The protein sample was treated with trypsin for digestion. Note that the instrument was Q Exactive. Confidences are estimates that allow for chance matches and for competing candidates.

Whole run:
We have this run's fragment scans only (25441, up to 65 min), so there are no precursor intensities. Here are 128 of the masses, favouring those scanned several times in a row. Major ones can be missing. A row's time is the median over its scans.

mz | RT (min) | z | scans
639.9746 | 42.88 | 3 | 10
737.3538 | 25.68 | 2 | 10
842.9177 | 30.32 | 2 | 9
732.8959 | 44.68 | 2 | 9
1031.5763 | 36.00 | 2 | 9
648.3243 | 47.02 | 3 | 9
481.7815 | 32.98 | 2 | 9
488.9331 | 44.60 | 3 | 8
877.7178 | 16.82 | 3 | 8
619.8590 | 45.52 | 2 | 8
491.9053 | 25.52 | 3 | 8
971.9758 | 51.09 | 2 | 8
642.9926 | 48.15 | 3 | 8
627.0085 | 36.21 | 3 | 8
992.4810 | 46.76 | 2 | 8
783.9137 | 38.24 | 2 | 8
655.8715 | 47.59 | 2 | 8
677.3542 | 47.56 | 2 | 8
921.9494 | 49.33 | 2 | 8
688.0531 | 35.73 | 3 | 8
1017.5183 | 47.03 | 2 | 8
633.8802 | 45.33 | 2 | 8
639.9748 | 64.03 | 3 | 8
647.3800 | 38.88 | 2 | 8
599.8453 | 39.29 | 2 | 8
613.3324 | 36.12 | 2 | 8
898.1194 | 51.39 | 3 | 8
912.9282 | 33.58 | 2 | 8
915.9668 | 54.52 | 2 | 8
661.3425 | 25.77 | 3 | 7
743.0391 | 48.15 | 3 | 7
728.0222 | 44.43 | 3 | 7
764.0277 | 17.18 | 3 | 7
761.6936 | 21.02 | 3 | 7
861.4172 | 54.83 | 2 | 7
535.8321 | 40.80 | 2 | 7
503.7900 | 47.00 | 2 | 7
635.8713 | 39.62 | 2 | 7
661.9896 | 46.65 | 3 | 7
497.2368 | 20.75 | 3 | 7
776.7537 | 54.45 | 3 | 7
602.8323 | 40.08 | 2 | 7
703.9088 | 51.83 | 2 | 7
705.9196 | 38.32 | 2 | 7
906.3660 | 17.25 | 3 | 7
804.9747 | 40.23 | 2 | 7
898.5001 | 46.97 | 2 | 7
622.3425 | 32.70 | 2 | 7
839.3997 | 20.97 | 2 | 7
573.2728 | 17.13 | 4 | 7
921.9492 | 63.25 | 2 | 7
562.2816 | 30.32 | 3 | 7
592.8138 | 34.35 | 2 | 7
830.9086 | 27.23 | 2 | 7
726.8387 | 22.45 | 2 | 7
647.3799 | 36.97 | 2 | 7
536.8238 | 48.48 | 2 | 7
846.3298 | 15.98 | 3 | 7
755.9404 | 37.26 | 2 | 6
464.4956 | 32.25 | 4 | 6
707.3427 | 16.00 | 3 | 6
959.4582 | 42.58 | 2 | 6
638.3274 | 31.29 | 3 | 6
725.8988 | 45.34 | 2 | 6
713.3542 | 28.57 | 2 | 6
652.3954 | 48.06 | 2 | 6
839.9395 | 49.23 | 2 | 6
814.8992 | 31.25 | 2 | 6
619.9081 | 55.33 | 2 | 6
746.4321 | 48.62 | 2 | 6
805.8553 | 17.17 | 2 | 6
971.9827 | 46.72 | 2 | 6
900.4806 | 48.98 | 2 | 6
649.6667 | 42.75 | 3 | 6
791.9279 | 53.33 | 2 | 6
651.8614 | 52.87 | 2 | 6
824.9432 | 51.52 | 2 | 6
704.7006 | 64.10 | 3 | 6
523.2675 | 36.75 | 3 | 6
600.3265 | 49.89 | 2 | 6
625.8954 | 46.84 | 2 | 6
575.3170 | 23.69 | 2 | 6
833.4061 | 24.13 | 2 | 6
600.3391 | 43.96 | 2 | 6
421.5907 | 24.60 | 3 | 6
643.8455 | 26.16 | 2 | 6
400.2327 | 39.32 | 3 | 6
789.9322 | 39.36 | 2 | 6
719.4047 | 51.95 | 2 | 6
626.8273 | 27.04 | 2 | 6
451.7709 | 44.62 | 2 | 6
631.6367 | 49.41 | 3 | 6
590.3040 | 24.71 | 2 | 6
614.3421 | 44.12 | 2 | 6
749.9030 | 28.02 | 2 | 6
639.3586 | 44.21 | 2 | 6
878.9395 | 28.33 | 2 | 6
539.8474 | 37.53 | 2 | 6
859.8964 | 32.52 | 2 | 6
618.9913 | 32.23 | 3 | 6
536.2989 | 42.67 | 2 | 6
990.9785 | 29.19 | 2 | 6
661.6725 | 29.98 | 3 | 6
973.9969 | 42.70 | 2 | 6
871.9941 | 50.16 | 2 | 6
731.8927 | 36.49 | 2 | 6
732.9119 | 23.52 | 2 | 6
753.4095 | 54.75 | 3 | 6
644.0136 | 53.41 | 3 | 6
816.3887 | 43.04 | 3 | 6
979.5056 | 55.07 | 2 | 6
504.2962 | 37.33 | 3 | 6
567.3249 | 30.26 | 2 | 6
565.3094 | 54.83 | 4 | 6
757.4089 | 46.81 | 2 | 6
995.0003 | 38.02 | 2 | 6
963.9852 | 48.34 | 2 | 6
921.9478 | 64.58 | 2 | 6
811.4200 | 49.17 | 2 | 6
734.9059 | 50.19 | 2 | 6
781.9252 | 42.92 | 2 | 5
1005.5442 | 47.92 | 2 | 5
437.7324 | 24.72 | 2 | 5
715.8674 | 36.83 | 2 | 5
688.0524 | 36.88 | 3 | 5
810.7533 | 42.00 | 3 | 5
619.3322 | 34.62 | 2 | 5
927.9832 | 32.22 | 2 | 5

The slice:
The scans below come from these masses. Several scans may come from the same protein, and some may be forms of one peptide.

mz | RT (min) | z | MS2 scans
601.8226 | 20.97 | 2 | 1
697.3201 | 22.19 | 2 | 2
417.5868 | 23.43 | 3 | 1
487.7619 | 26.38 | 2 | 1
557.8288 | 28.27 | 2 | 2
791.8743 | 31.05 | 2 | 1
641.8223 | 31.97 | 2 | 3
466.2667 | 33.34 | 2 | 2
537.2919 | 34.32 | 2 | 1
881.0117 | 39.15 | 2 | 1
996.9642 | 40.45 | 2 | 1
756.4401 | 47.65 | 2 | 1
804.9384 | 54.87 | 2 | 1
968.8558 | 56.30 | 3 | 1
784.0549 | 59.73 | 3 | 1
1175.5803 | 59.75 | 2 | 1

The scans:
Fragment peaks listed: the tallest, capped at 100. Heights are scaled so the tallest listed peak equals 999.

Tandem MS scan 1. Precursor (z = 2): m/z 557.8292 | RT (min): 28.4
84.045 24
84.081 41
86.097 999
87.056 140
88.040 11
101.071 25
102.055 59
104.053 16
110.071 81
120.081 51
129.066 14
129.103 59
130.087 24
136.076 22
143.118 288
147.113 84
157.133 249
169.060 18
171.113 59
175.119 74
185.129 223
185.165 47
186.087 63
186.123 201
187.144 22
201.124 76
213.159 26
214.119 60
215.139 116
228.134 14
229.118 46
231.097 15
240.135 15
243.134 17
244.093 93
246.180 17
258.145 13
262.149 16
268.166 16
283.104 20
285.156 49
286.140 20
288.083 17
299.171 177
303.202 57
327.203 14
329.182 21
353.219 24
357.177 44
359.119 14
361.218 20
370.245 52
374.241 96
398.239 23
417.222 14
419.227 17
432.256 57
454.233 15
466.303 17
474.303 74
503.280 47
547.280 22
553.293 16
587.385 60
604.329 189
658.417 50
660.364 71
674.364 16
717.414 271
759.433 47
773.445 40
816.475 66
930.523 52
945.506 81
Identified fragments: none
Best candidate: no reliable match

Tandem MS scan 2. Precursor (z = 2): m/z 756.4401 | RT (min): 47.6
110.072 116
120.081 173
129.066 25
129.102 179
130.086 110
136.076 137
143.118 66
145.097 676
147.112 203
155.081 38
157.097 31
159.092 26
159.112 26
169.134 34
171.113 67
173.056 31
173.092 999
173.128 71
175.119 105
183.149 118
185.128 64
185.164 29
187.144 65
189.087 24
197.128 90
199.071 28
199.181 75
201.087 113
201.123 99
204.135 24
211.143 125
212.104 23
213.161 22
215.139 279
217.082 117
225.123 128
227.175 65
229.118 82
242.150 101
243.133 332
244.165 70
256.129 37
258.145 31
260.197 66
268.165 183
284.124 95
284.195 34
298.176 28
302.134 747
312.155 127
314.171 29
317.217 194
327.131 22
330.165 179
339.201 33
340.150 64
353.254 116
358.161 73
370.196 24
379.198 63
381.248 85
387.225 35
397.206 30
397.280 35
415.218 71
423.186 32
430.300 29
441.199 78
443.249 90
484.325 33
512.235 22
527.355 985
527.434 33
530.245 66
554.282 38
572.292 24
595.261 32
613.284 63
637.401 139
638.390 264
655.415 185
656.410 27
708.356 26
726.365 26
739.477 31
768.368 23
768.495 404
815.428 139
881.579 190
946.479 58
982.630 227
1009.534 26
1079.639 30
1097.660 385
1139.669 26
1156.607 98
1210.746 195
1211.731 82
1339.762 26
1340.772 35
Identified fragments: 147.112 = y1 +K, 260.197 = y2 +I, 317.217 = y3 +G, 430.300 = y4 +L, 527.355 = y5 +P, 655.415 = y6 +Q, 768.495 = y7 +L, 881.579 = y8 +L, 982.630 = y9 +T, 1097.660 = y10 +D, 1210.746 = y11 +L, 173.092 = b2 +TA, 302.134 = b3 +E, 415.218 = b4 +L, 530.245 = b5 +D, 129.102 = y1-H2O, 130.086 = y1-NH3, 638.390 = y6-NH3, 1079.639 = y10-H2O, 155.081 = b2-H2O, 284.124 = b3-H2O, 397.206 = b4-H2O, 512.235 = b5-H2O, 613.284 = b6-H2O, 726.365 = b7-H2O, 145.097 = a2, 387.225 = a4, 143.118 = LG-CO internal, 171.113 = LG internal, 183.149 = PL-CO internal, 187.144 = TL-CO internal, 189.087 = DT-CO internal, 197.128 = TL-H2O internal, 199.071 = DT-H2O internal, 199.181 = LL-CO internal, 201.087 = AE internal, 201.123 = LD-CO internal, 211.143 = PL internal, 215.139 = TL internal, 217.082 = DT internal, 225.123 = EL-H2O internal, 227.175 = LL internal, 229.118 = LD internal, 242.150 = LQ internal, 243.133 = EL internal, 268.165 = PLG internal, 284.195 = LGI internal, 312.155 = LDT-H2O internal, 314.171 = AEL internal, 330.165 = LDT internal, 339.201 = LQP internal, 340.150 = ELD-H2O internal, 358.161 = ELD internal, 381.248 = PLGI internal, 443.249 = LDTL internal
Best candidate: TAELDTLLQPLGIK, probability 99%

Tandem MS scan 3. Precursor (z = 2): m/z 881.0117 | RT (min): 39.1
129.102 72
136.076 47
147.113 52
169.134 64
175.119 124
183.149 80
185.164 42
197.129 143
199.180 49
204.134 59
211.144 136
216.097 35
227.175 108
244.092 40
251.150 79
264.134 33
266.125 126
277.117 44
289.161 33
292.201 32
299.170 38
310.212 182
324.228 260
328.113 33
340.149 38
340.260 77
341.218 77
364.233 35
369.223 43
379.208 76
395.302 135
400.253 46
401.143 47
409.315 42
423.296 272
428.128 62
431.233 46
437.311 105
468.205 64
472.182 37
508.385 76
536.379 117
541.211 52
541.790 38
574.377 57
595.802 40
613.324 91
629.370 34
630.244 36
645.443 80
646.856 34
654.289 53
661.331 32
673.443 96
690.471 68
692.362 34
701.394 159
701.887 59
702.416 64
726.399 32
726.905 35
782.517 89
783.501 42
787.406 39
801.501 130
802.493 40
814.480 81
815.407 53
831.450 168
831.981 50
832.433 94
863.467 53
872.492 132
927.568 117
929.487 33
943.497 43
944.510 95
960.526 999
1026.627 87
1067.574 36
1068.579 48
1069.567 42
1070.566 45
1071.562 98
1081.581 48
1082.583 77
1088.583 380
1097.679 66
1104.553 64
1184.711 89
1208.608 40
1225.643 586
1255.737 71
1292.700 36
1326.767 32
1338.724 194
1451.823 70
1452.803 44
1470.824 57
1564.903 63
Identified fragments: 175.119 = y1 +R, 289.161 = y2 +N, 629.370 = y5 +NLL, 863.467 = y7 +AY, 960.526 = y8 +P, 1088.583 = y9 +Q, 1225.643 = y10 +H, 613.324 = y10²⁺, 1338.724 = y11 +I, 1451.823 = y12 +L, 1564.903 = y13 +L, 197.129 = b2 +VP, 310.212 = b3 +L, 423.296 = b4 +L, 536.379 = b5 +I, 673.443 = b6 +H, 801.501 = b7 +Q, 943.497 = y8-NH3, 1071.562 = y9-NH3, 1208.608 = y10-NH3, 292.201 = b3-H2O, 169.134 = a2, 395.302 = a4, 508.385 = a5, 645.443 = a6, 872.492 = precursor-NH3²⁺, 183.149 = PL-CO internal, 199.180 = LL-CO internal, 211.144 = PL internal, 227.175 = LL internal, 251.150 = IH internal, 266.125 = HQ internal, 324.228 = PLL internal, 340.260 = LLI internal, 341.218 = NLL internal, 364.233 = LIH internal, 379.208 = IHQ internal, 437.311 = PLLI internal, 136.076 = Imm-Y
Best candidate: VPLLIHQPAYNLLNR, probability 99%

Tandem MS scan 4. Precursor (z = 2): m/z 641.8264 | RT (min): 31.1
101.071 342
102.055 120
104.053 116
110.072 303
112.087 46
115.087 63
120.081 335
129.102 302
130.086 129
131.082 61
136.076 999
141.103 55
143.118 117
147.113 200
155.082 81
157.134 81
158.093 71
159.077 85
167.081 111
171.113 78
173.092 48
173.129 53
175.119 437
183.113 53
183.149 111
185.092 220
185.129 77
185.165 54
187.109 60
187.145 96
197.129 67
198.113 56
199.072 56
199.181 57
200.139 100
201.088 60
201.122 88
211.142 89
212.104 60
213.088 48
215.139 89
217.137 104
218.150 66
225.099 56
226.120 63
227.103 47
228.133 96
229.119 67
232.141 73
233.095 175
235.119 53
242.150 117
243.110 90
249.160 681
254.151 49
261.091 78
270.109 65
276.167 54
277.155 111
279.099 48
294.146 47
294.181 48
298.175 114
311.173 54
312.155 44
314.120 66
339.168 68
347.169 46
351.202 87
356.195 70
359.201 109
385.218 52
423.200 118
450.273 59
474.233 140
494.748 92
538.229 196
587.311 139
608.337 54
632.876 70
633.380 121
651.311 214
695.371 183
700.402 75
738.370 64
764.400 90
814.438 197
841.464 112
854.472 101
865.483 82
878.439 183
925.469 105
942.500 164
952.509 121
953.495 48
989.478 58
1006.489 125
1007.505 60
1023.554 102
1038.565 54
Identified fragments: 175.119 = y1 +R, 276.167 = y2 +T, 423.200 = y3 +M[+15.9949], 538.229 = y4 +D, 651.311 = y5 +L, 764.400 = y6 +L, 878.439 = y7 +N, 1006.489 = y8 +Q, 277.155 = b2 +YI, 1007.505 = b8, 158.093 = y1-NH3, 359.201 = y3-CH4SO, 474.233 = y4-CH4SO, 587.311 = y5-CH4SO, 700.402 = y6-CH4SO, 814.438 = y7-CH4SO, 942.500 = y8-CH4SO, 494.748 = y8-H2O²⁺, 989.478 = b8-H2O, 249.160 = a2, 356.195 = IQN internal, 101.071 = Imm-Q, 104.053 = Imm-M, 112.087 = Imm-R-NH3, 136.076 = Imm-Y
Best candidate: YIQNLLDM[+15.9949]TR, probability 99%
Probable co-eluting peptide: EMASGLSSAVGFK [z=2] - 147.113 = y1, 261.091 = b2, 294.181 = y2, 351.202 = y3, 450.273 = y4, 608.337 = y6, 695.371 = y7, 865.483 = y9, 952.509 = y10, 1023.554 = y11

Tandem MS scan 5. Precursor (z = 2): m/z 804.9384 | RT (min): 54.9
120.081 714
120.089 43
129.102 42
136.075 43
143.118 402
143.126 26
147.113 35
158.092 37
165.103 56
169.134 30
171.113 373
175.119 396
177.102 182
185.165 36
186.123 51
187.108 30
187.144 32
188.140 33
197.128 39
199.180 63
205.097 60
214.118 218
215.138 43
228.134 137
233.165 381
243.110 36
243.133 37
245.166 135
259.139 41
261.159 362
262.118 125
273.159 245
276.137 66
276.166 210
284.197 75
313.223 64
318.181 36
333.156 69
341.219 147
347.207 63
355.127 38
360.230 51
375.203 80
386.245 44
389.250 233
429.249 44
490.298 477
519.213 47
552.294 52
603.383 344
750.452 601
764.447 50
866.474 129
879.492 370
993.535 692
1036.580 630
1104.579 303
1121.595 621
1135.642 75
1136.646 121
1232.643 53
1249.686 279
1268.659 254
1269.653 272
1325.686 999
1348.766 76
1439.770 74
Identified fragments: 175.119 = y1 +R, 276.166 = y2 +T, 389.250 = y3 +L, 490.298 = y4 +T, 603.383 = y5 +L, 750.452 = y6 +F, 879.492 = y7 +E, 993.535 = y8 +N, 1121.595 = y9 +Q, 1268.659 = y10 +F, 1325.686 = y11 +G, 171.113 = b2 +GL, 284.197 = b3 +I, 341.219 = b4 +G, 158.092 = y1-NH3, 259.139 = y2-NH3, 1104.579 = y9-NH3, 552.294 = y9-H2O²⁺, 143.118 = a2, 313.223 = a4, 177.102 = GF-CO internal, 187.144 = LT-CO internal, 197.128 = LT-H2O internal, 205.097 = GF internal, 215.138 = LT internal, 233.165 = FL-CO internal, 243.110 = QN internal, 261.159 = FL internal, 276.137 = FQ internal, 318.181 = IGF internal, 333.156 = GFQ internal, 120.081 = Imm-F, 1269.653 = y10+i
Best candidate: GLIGFQNEFLTLTR, probability 99%

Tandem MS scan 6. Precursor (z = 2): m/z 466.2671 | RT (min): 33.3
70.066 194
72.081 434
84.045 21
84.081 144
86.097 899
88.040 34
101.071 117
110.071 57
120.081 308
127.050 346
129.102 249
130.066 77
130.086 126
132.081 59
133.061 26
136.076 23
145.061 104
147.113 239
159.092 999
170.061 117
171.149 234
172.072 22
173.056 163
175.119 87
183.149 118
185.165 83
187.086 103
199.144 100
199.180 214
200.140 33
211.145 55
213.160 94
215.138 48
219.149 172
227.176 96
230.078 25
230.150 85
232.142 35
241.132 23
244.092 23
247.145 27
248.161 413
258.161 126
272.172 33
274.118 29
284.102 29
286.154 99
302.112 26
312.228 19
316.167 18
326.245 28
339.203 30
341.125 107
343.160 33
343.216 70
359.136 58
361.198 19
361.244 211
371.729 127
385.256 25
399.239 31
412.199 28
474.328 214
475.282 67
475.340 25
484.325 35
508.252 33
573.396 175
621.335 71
Identified fragments: 147.113 = y1 +K, 248.161 = y2 +T, 361.244 = y3 +L, 474.328 = y4 +I, 573.396 = y5 +V, 173.056 = b2 +GD, 359.136 = b3 +W, 129.102 = y1-H2O, 130.086 = y1-NH3, 230.150 = y2-H2O, 371.729 = y6-NH3²⁺, 341.125 = b3-H2O, 145.061 = a2, 185.165 = VI-CO internal, 199.180 = IL-CO internal, 213.160 = VI internal, 215.138 = LT internal, 227.176 = IL internal, 258.161 = WV-CO internal, 274.118 = DW-CO internal, 286.154 = WV internal, 302.112 = DW internal, 326.245 = VIL internal, 399.239 = WVI internal, 72.081 = Imm-V, 84.081 = Imm-K-NH3, 86.097 = Imm-L/I, 88.040 = Imm-D, 159.092 = Imm-W
Best candidate: GDWVILTK, probability 99%

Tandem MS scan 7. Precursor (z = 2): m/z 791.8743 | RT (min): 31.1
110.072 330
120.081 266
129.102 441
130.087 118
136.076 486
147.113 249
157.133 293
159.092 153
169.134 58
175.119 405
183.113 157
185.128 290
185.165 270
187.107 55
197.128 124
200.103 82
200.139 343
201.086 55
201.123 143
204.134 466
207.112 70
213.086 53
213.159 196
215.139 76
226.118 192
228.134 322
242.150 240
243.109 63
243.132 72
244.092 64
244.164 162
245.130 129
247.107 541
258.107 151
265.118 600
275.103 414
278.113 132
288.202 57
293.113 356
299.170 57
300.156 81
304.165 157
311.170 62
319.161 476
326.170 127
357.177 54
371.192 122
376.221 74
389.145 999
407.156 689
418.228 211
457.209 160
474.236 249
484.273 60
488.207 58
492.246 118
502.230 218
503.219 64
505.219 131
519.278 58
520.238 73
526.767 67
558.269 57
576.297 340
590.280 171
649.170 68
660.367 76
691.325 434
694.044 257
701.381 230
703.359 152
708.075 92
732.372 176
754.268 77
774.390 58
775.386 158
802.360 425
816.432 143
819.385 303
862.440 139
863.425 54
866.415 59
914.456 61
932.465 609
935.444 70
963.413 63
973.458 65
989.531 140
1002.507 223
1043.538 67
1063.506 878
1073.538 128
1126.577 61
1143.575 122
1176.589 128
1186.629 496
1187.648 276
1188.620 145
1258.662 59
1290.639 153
Identified fragments: 147.113 = y1 +K, 204.134 = y2 +G, 319.161 = y3 +D, 418.228 = y4 +V, 519.278 = y5 +T, 576.297 = y6 +G, 691.325 = y7 +D, 819.385 = y8 +Q, 932.465 = y9 +L, 1063.506 = y10 +M, 1176.589 = y11 +I, 1290.639 = y12 +N, 293.113 = b2 +EY, 407.156 = b3 +N, 520.238 = b4 +I, 129.102 = y1-H2O, 130.087 = y1-NH3, 187.107 = y2-NH3, 802.360 = y8-NH3, 914.456 = y9-H2O, 275.103 = b2-H2O, 389.145 = b3-H2O, 502.230 = b4-H2O, 503.219 = b4-NH3, 265.118 = a2, 492.246 = a4, 183.113 = TV-H2O internal, 200.139 = NI-CO internal, 201.123 = TV internal, 228.134 = NI internal, 242.150 = LQ internal, 244.092 = QD internal, 245.130 = IM internal, 278.113 = YN internal, 357.177 = LQD internal, 136.076 = Imm-Y
Best candidate: EYNIMLQDGTVDGK, probability 99%

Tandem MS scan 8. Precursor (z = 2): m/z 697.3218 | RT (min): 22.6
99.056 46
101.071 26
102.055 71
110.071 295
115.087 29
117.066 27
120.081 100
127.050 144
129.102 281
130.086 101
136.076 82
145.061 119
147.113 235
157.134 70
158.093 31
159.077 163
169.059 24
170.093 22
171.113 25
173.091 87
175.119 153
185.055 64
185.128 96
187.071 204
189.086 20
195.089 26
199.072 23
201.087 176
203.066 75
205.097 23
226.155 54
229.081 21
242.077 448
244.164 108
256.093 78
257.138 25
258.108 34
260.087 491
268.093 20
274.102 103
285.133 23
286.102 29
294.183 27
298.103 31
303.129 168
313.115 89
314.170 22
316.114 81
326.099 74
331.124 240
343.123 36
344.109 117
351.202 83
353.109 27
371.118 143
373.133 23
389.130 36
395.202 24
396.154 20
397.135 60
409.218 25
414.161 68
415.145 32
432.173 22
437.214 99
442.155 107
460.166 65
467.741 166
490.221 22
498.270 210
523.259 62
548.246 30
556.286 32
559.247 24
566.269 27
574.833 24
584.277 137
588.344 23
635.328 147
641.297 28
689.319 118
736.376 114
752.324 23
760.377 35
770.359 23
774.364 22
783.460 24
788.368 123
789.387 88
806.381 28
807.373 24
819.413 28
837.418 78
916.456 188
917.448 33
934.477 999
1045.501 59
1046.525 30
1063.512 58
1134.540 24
Identified fragments: 147.113 = y1 +K, 294.183 = y2 +F, 351.202 = y3 +G, 498.270 = y4 +F, 635.328 = y5 +H, 736.376 = y6 +T, 837.418 = y7 +T, 934.477 = y8 +P, 467.741 = y8²⁺, 1063.512 = y9 +E, 145.061 = b2 +GS, 260.087 = b3 +D, 331.124 = b4 +A, 460.166 = b5 +E, 129.102 = y1-H2O, 130.086 = y1-NH3, 819.413 = y7-H2O, 916.456 = y8-H2O, 917.448 = y8-NH3, 1045.501 = y9-H2O, 523.259 = y9-H2O²⁺, 127.050 = b2-H2O, 242.077 = b3-H2O, 313.115 = b4-H2O, 442.155 = b5-H2O, 117.066 = a2, 303.129 = a4, 432.173 = a5, 159.077 = DA-CO internal, 173.091 = AE-CO internal, 185.055 = SD-H2O internal, 187.071 = DA internal, 201.087 = AE internal, 203.066 = SD internal, 205.097 = FG internal, 256.093 = SDA-H2O internal, 257.138 = HF-CO internal, 274.102 = SDA internal, 285.133 = HF internal, 298.103 = DAE-H2O internal, 316.114 = DAE internal, 437.214 = PTTH internal, 102.055 = Imm-E, 110.071 = Imm-H, 120.081 = Imm-F
Best candidate: GSDAEPTTHFGFK, probability 99%

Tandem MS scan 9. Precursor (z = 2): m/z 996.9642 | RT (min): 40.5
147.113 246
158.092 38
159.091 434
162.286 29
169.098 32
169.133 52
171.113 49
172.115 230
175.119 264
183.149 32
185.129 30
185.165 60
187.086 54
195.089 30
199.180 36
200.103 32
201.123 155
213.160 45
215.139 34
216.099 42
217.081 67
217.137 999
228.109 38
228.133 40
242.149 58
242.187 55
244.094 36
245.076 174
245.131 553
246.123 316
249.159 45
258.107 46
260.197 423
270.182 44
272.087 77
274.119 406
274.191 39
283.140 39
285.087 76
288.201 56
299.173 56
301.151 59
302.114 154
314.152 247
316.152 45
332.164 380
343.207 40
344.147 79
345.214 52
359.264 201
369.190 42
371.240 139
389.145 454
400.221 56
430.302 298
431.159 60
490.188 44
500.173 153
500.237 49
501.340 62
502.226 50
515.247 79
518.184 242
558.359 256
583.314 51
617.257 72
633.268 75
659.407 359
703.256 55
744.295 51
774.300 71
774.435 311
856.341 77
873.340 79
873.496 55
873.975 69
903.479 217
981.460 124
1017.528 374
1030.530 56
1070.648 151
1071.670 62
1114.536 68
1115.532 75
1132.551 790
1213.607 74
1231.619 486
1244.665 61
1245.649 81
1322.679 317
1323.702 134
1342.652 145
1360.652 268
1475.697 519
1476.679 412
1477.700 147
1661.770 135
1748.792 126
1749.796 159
Identified fragments: 147.113 = y1 +K, 260.197 = y2 +I, 359.264 = y3 +V, 430.302 = y4 +A, 501.340 = y5 +A, 558.359 = y6 +G, 659.407 = y7 +T, 774.435 = y8 +D, 903.479 = y9 +E, 1017.528 = y10 +N, 1132.551 = y11 +D, 1231.619 = y12 +V, 1360.652 = y13 +E, 1475.697 = y14 +D, 1661.770 = y15 +W, 1748.792 = y16 +S, 245.131 = b2 +ML, 332.164 = b3 +S, 633.268 = b5 +WD, 242.187 = y2-H2O, 1114.536 = y11-H2O, 1115.532 = y11-NH3, 1213.607 = y12-H2O, 1342.652 = y13-H2O, 314.152 = b3-H2O, 500.237 = b4-H2O, 744.295 = b6-H2O, 217.137 = a2, 171.113 = AV internal, 185.165 = VI-CO internal, 200.103 = GAA internal, 201.123 = LS internal, 213.160 = VI internal, 216.099 = NE-CO internal, 217.081 = DT internal, 242.149 = AAV internal, 244.094 = NE internal, 245.076 = DE internal, 246.123 = SW-CO internal, 274.119 = SW internal, 299.173 = GAAV internal, 301.151 = TGAA internal, 302.114 = WD internal, 344.147 = DEV internal, 389.145 = SWD internal, 431.159 = WDE internal, 502.226 = LSWD internal, 518.184 = SWDE internal, 159.091 = Imm-W, 1749.796 = y16+i
Best candidate: MLSWDEVDNEDTGAAVIK, probability 99%

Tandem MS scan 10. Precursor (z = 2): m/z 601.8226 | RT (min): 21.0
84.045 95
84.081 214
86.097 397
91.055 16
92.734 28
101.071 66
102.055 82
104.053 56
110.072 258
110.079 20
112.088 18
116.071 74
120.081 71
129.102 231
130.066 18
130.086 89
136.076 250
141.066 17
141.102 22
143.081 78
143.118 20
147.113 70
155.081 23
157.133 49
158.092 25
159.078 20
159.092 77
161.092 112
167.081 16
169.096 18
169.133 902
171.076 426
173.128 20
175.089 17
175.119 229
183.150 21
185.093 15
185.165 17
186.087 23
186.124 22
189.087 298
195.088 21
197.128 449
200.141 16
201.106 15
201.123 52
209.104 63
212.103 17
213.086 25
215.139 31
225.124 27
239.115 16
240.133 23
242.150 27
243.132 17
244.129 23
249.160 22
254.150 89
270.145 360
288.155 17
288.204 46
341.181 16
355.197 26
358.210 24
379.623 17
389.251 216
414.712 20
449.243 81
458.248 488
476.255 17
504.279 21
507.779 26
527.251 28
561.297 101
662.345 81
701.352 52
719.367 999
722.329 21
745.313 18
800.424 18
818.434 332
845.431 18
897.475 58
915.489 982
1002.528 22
Identified fragments: 175.119 = y1 +R, 288.204 = y2 +L, 389.251 = y3 +T, 504.279 = y4 +D, 561.297 = y5 +G, 662.345 = y6 +T, 719.367 = y7 +G, 818.434 = y8 +V, 915.489 = y9 +P, 458.248 = y9²⁺, 507.779 = y10²⁺ +V, 189.087 = b2 +ST, 288.155 = b3 +V, 158.092 = y1-NH3, 701.352 = y7-H2O, 800.424 = y8-H2O, 897.475 = y9-H2O, 449.243 = y9-H2O²⁺, 171.076 = b2-H2O, 270.145 = b3-H2O, 161.092 = a2, 141.066 = GT-H2O internal, 159.078 = GT internal, 169.133 = VP-CO internal, 173.128 = TV-CO internal, 197.128 = VP internal, 201.123 = TV internal, 215.139 = TL internal, 254.150 = PVG internal, 355.197 = PVGT internal, 86.097 = Imm-L/I, 112.088 = Imm-R-NH3
Best candidate: STVPVGTGDTLR, probability 99%

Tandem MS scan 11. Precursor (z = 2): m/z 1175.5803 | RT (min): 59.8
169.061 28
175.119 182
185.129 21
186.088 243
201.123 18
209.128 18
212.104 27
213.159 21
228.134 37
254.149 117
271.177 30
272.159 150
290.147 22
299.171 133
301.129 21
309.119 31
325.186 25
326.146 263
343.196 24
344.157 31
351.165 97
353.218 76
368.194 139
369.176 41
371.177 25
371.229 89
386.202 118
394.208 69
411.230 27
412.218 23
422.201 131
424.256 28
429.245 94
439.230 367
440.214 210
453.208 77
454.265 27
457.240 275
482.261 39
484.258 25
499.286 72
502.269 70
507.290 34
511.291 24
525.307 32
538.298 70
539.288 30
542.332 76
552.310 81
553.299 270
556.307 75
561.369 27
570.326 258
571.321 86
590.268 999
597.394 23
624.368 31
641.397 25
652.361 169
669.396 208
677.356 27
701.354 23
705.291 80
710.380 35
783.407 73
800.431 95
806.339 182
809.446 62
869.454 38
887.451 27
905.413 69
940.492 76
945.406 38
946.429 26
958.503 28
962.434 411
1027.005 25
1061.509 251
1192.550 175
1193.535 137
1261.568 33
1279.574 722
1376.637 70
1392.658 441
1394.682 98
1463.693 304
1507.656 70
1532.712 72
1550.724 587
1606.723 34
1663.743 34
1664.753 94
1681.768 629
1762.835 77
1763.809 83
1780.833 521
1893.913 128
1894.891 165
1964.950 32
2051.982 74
Identified fragments: 175.119 = y1 +R, 290.147 = y2 +D, 453.208 = y3 +Y, 590.268 = y4 +H, 705.291 = y5 +D, 806.339 = y6 +T, 905.413 = y7 +V, 962.434 = y8 +G, 1061.509 = y9 +V, 1192.550 = y10 +M, 1279.574 = y11 +S, 1392.658 = y12 +I, 1463.693 = y13 +A, 1550.724 = y14 +S, 1681.768 = y15 +M, 1780.833 = y16 +V, 1893.913 = y17 +I, 1964.950 = y18 +A, 2051.982 = y19 +S, 186.088 = b2 +AN, 299.171 = b3 +I, 386.202 = b4 +S, 457.240 = b5 +A, 570.326 = b6 +I, 669.396 = b7 +V, 800.431 = b8 +M, 958.503 = b10 +SA, 945.406 = y8-NH3, 1261.568 = y11-H2O, 1532.712 = y14-H2O, 1663.743 = y15-H2O, 1664.753 = y15-NH3, 1762.835 = y16-H2O, 1763.809 = y16-NH3, 169.061 = b2-NH3, 368.194 = b4-H2O, 369.176 = b4-NH3, 439.230 = b5-H2O, 440.214 = b5-NH3, 552.310 = b6-H2O, 553.299 = b6-NH3, 652.361 = b7-NH3, 783.407 = b8-NH3, 869.454 = b9-H2O, 940.492 = b10-H2O, 271.177 = a3, 429.245 = a5, 542.332 = a6, 641.397 = a7, 185.129 = AI internal, 201.123 = IS internal, 213.159 = IV internal, 228.134 = NI internal, 254.149 = ISA-H2O internal, 272.159 = ISA internal, 301.129 = HY internal, 371.229 = SAIV internal
Best candidate: ANISAIVMSAISMVGVTDHYDR, probability 99%

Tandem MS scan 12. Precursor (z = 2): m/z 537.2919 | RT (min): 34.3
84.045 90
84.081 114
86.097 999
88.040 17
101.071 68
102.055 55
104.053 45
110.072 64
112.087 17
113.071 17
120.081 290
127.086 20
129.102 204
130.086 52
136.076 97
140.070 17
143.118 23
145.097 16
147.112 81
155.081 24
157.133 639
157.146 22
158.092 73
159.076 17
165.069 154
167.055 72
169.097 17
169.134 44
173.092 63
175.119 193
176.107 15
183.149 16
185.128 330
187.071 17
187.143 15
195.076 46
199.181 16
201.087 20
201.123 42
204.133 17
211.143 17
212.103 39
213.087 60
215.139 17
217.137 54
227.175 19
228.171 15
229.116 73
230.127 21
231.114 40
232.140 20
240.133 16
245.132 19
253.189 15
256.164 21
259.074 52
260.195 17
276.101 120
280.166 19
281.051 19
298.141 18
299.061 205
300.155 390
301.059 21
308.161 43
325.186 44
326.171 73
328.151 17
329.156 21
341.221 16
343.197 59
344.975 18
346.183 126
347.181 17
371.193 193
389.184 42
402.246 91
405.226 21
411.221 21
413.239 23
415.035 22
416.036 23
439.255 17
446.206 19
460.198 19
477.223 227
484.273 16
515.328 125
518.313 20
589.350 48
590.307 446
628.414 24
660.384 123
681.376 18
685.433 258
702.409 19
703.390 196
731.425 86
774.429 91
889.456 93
Identified fragments: 175.119 = y1 +R, 346.183 = y3 +GN, 477.223 = y4 +M, 590.307 = y5 +L, 703.390 = y6 +I, 774.429 = y7 +A, 889.456 = y8 +D, 185.128 = b2 +AL, 300.155 = b3 +D, 371.193 = b4 +A, 484.273 = b5 +I, 158.092 = y1-NH3, 329.156 = y3-NH3, 460.198 = y4-NH3, 157.133 = a2, 343.197 = a4, 159.076 = DA-CO internal, 187.071 = DA internal, 199.181 = IL-CO internal, 201.123 = LD-CO internal, 217.137 = LM-CO internal, 227.175 = IL internal, 229.116 = LD internal, 245.132 = LM internal, 413.239 = LDAI internal, 86.097 = Imm-L/I, 88.040 = Imm-D, 104.053 = Imm-M, 112.087 = Imm-R-NH3
Best candidate: ALDAILMGNR, probability 99%

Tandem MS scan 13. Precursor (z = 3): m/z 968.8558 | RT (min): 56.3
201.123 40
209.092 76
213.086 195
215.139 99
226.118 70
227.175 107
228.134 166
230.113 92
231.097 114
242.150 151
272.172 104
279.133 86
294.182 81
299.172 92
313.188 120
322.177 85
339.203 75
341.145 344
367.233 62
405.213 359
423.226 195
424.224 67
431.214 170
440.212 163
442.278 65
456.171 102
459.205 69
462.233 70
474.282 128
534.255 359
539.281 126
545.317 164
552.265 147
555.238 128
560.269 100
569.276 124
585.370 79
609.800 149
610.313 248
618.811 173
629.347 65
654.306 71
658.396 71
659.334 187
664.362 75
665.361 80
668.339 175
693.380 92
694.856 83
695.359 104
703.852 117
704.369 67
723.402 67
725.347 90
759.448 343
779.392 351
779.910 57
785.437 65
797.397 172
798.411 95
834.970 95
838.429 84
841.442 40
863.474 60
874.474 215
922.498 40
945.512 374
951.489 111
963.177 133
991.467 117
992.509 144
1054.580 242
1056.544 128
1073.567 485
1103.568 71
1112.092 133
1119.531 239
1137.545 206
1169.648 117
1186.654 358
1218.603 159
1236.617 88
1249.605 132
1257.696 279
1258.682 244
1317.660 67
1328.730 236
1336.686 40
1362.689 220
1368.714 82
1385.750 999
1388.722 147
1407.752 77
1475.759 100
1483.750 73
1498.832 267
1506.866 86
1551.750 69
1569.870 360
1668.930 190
Identified fragments: 474.282 = y4, 545.317 = y5 +A, 658.396 = y6 +L, 759.448 = y7 +T, 874.474 = y8 +D, 945.512 = y9 +A, 1073.567 = y10 +Q, 1186.654 = y11 +I, 1257.696 = y12 +A, 629.347 = y12²⁺, 1328.730 = y13 +A, 1385.750 = y14 +G, 693.380 = y14²⁺, 1498.832 = y15 +I, 1569.870 = y16 +A, 785.437 = y16²⁺, 1668.930 = y17 +V, 834.970 = y17²⁺, 1054.580 = y21²⁺, 1112.092 = y22²⁺ +D, 226.118 = b2 +QP, 339.203 = b3 +L, 797.397 = b7, 1137.545 = b10 +PDQ, 1236.617 = b11 +V, 1056.544 = y10-NH3, 1368.714 = y14-NH3, 1103.568 = y22-NH3²⁺, 209.092 = b2-NH3, 322.177 = b3-NH3, 423.226 = b4-NH3, 552.265 = b5-NH3, 664.362 = b6-H2O, 779.392 = b7-H2O, 991.467 = b9-H2O, 1119.531 = b10-H2O, 1218.603 = b11-H2O, 1317.660 = b12-H2O, 963.177 = precursor-NH3³⁺, 213.086 = DP internal, 215.139 = LT internal, 231.097 = TE internal, 242.150 = IQ internal, 313.188 = AIQ internal, 341.145 = PDQ internal, 440.212 = PDQV internal, 456.171 = DPDQ internal, 459.205 = TEID internal, 539.281 = PDQVV internal
Best candidate: QPLTEIDPDQVVAIGAAIQADTLAGNKR, probability 99%
Probable co-eluting peptide: GGIAYLLEQEYDISLPR [z=2] - 228.134 = b3, 272.172 = y2, 299.172 = b4, 462.233 = b5, 585.370 = y5, 992.509 = y8, 1249.605 = y10, 1362.689 = y11

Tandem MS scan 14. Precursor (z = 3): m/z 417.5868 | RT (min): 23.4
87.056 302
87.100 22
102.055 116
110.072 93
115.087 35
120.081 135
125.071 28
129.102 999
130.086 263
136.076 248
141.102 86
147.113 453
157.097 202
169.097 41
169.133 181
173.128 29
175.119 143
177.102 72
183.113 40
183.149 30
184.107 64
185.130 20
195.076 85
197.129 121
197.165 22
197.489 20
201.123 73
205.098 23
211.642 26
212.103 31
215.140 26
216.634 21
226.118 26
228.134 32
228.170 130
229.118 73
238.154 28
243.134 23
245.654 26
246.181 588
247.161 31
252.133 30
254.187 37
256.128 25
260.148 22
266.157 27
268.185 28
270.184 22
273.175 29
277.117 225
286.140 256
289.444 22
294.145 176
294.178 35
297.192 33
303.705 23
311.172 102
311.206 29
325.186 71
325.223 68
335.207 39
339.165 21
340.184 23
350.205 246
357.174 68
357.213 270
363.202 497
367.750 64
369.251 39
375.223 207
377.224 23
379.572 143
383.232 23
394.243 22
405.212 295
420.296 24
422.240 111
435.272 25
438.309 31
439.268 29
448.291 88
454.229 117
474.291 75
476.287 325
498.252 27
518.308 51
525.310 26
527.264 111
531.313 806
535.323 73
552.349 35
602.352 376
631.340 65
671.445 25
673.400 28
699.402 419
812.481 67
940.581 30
Identified fragments: 147.113 = y1 +K, 246.181 = y2 +V, 375.223 = y3 +E, 474.291 = y4 +V, 531.313 = y5 +G, 266.157 = y5²⁺, 602.352 = y6 +A, 699.402 = y7 +P, 350.205 = y7²⁺, 812.481 = y8 +L, 940.581 = y9 +K, 379.572 = y11³⁺ +PV, 212.103 = b2 +NP, 311.172 = b3 +V, 439.268 = b4 +K, 552.349 = b5 +L, 129.102 = y1-H2O, 130.086 = y1-NH3, 228.170 = y2-H2O, 357.213 = y3-H2O, 195.076 = b2-NH3, 294.145 = b3-NH3, 422.240 = b4-NH3, 535.323 = b5-NH3, 87.056 = a1, 184.107 = a2, 141.102 = PA-CO internal, 157.097 = GV internal, 169.097 = PA internal, 169.133 = PV-CO internal, 197.129 = PV internal, 201.123 = VE-CO internal, 226.118 = PAG internal, 228.134 = AGV internal, 229.118 = VE internal, 286.140 = GVE internal, 325.186 = PAGV internal, 325.223 = PVK internal, 357.174 = AGVE internal, 438.309 = PVKL internal, 454.229 = PAGVE internal, 102.055 = Imm-E
Best candidate: NPVKLPAGVEVK, probability 99%

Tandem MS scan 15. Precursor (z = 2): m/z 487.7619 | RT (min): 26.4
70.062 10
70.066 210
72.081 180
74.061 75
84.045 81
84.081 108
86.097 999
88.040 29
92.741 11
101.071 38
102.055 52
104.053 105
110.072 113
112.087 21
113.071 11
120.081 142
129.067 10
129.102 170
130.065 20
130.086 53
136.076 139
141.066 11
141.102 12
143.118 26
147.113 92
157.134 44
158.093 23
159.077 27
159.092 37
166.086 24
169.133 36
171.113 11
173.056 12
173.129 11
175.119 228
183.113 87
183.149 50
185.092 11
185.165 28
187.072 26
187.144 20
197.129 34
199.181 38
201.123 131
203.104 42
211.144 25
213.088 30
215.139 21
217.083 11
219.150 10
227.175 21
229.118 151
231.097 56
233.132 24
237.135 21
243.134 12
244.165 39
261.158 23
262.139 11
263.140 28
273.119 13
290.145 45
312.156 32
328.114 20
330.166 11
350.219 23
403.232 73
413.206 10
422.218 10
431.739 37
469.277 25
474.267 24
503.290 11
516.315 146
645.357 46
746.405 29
Identified fragments: 175.119 = y1 +R, 290.145 = y2 +D, 403.232 = y3 +L, 516.315 = y4 +L, 645.357 = y5 +E, 746.405 = y6 +T, 229.118 = b2 +LD, 330.166 = b3 +T, 158.093 = y1-NH3, 273.119 = y2-NH3, 422.218 = y7-H2O²⁺, 312.156 = b3-H2O, 201.123 = a2, 199.181 = LL-CO internal, 203.104 = TE-CO internal, 213.088 = TE-H2O internal, 215.139 = EL-CO internal, 217.083 = DT internal, 227.175 = LL internal, 231.097 = TE internal, 243.134 = EL internal, 74.061 = Imm-T, 84.045 = Imm-E-H2O, 86.097 = Imm-L/I, 88.040 = Imm-D, 102.055 = Imm-E, 112.087 = Imm-R-NH3
Best candidate: LDTELLDR, probability 99%

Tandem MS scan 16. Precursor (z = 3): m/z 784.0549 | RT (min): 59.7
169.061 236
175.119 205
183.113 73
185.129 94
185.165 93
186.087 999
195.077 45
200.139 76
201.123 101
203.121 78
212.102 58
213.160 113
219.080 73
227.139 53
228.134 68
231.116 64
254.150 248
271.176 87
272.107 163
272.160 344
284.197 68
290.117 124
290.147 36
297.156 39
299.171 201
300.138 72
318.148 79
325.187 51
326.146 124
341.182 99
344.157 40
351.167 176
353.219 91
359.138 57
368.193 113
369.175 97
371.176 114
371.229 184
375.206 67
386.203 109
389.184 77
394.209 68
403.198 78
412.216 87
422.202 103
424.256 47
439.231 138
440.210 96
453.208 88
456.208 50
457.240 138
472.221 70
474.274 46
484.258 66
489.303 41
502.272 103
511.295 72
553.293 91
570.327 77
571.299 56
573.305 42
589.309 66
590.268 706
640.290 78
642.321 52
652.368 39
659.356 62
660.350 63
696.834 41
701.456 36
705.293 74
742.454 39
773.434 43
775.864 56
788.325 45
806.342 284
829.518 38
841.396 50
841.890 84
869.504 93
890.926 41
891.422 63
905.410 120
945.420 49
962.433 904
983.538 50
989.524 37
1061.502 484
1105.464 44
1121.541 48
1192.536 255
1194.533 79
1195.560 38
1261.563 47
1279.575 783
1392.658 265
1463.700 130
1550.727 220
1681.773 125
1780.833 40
Same neutral mass as scan 11, at another charge and at about the same time. The peaks in common include that scan's y9, y10, y11, y12, y13, y14, y15 and y16.
Identified fragments: 175.119 = y1 +R, 290.147 = y2 +D, 453.208 = y3 +Y, 590.268 = y4 +H, 705.293 = y5 +D, 806.342 = y6 +T, 905.410 = y7 +V, 962.433 = y8 +G, 1061.502 = y9 +V, 1192.536 = y10 +M, 1279.575 = y11 +S, 640.290 = y11²⁺, 1392.658 = y12 +I, 696.834 = y12²⁺, 1463.700 = y13 +A, 1550.727 = y14 +S, 775.864 = y14²⁺, 1681.773 = y15 +M, 841.396 = y15²⁺, 1780.833 = y16 +V, 890.926 = y16²⁺, 186.087 = b2 +AN, 299.171 = b3 +I, 386.203 = b4 +S, 457.240 = b5 +A, 570.327 = b6 +I, 788.325 = y6-H2O, 1261.563 = y11-H2O, 169.061 = b2-NH3, 368.193 = b4-H2O, 369.175 = b4-NH3, 439.231 = b5-H2O, 440.210 = b5-NH3, 553.293 = b6-NH3, 652.368 = b7-NH3, 271.176 = a3, 183.113 = IS-H2O internal, 185.129 = AI internal, 185.165 = IV-CO internal, 200.139 = NI-CO internal, 201.123 = IS internal, 203.121 = VM-CO internal, 213.160 = IV internal, 219.080 = MS internal, 228.134 = NI internal, 231.116 = VM internal, 254.150 = ISA-H2O internal, 272.107 = MSA-H2O internal, 272.160 = ISA internal, 284.197 = AIV internal, 290.117 = MSA internal, 300.138 = VMS-H2O internal, 318.148 = VMS internal, 371.229 = SAIV internal, 389.184 = VMSA internal, 403.198 = MSAI internal, 841.890 = y15²⁺+i, 891.422 = y16²⁺+i
Best candidate: ANISAIVMSAISMVGVTDHYDR, probability 99%

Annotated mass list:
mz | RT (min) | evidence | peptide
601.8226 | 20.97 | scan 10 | STVPVGTGDTLR
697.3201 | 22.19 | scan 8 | GSDAEPTTHFGFK
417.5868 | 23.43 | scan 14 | NPVKLPAGVEVK
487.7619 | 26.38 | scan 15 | LDTELLDR
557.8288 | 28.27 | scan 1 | unlabelled
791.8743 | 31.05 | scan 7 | EYNIMLQDGTVDGK
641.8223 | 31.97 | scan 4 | YIQNLLDM[+15.9949]TR
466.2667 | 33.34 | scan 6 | GDWVILTK
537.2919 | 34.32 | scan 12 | ALDAILMGNR
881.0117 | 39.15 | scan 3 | VPLLIHQPAYNLLNR
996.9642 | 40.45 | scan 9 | MLSWDEVDNEDTGAAVIK
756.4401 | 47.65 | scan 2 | TAELDTLLQPLGIK
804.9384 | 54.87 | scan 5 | GLIGFQNEFLTLTR
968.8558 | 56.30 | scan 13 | QPLTEIDPDQVVAIGAAIQADTLAGNKR
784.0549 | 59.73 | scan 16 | ANISAIVMSAISMVGVTDHYDR
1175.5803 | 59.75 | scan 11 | ANISAIVMSAISMVGVTDHYDR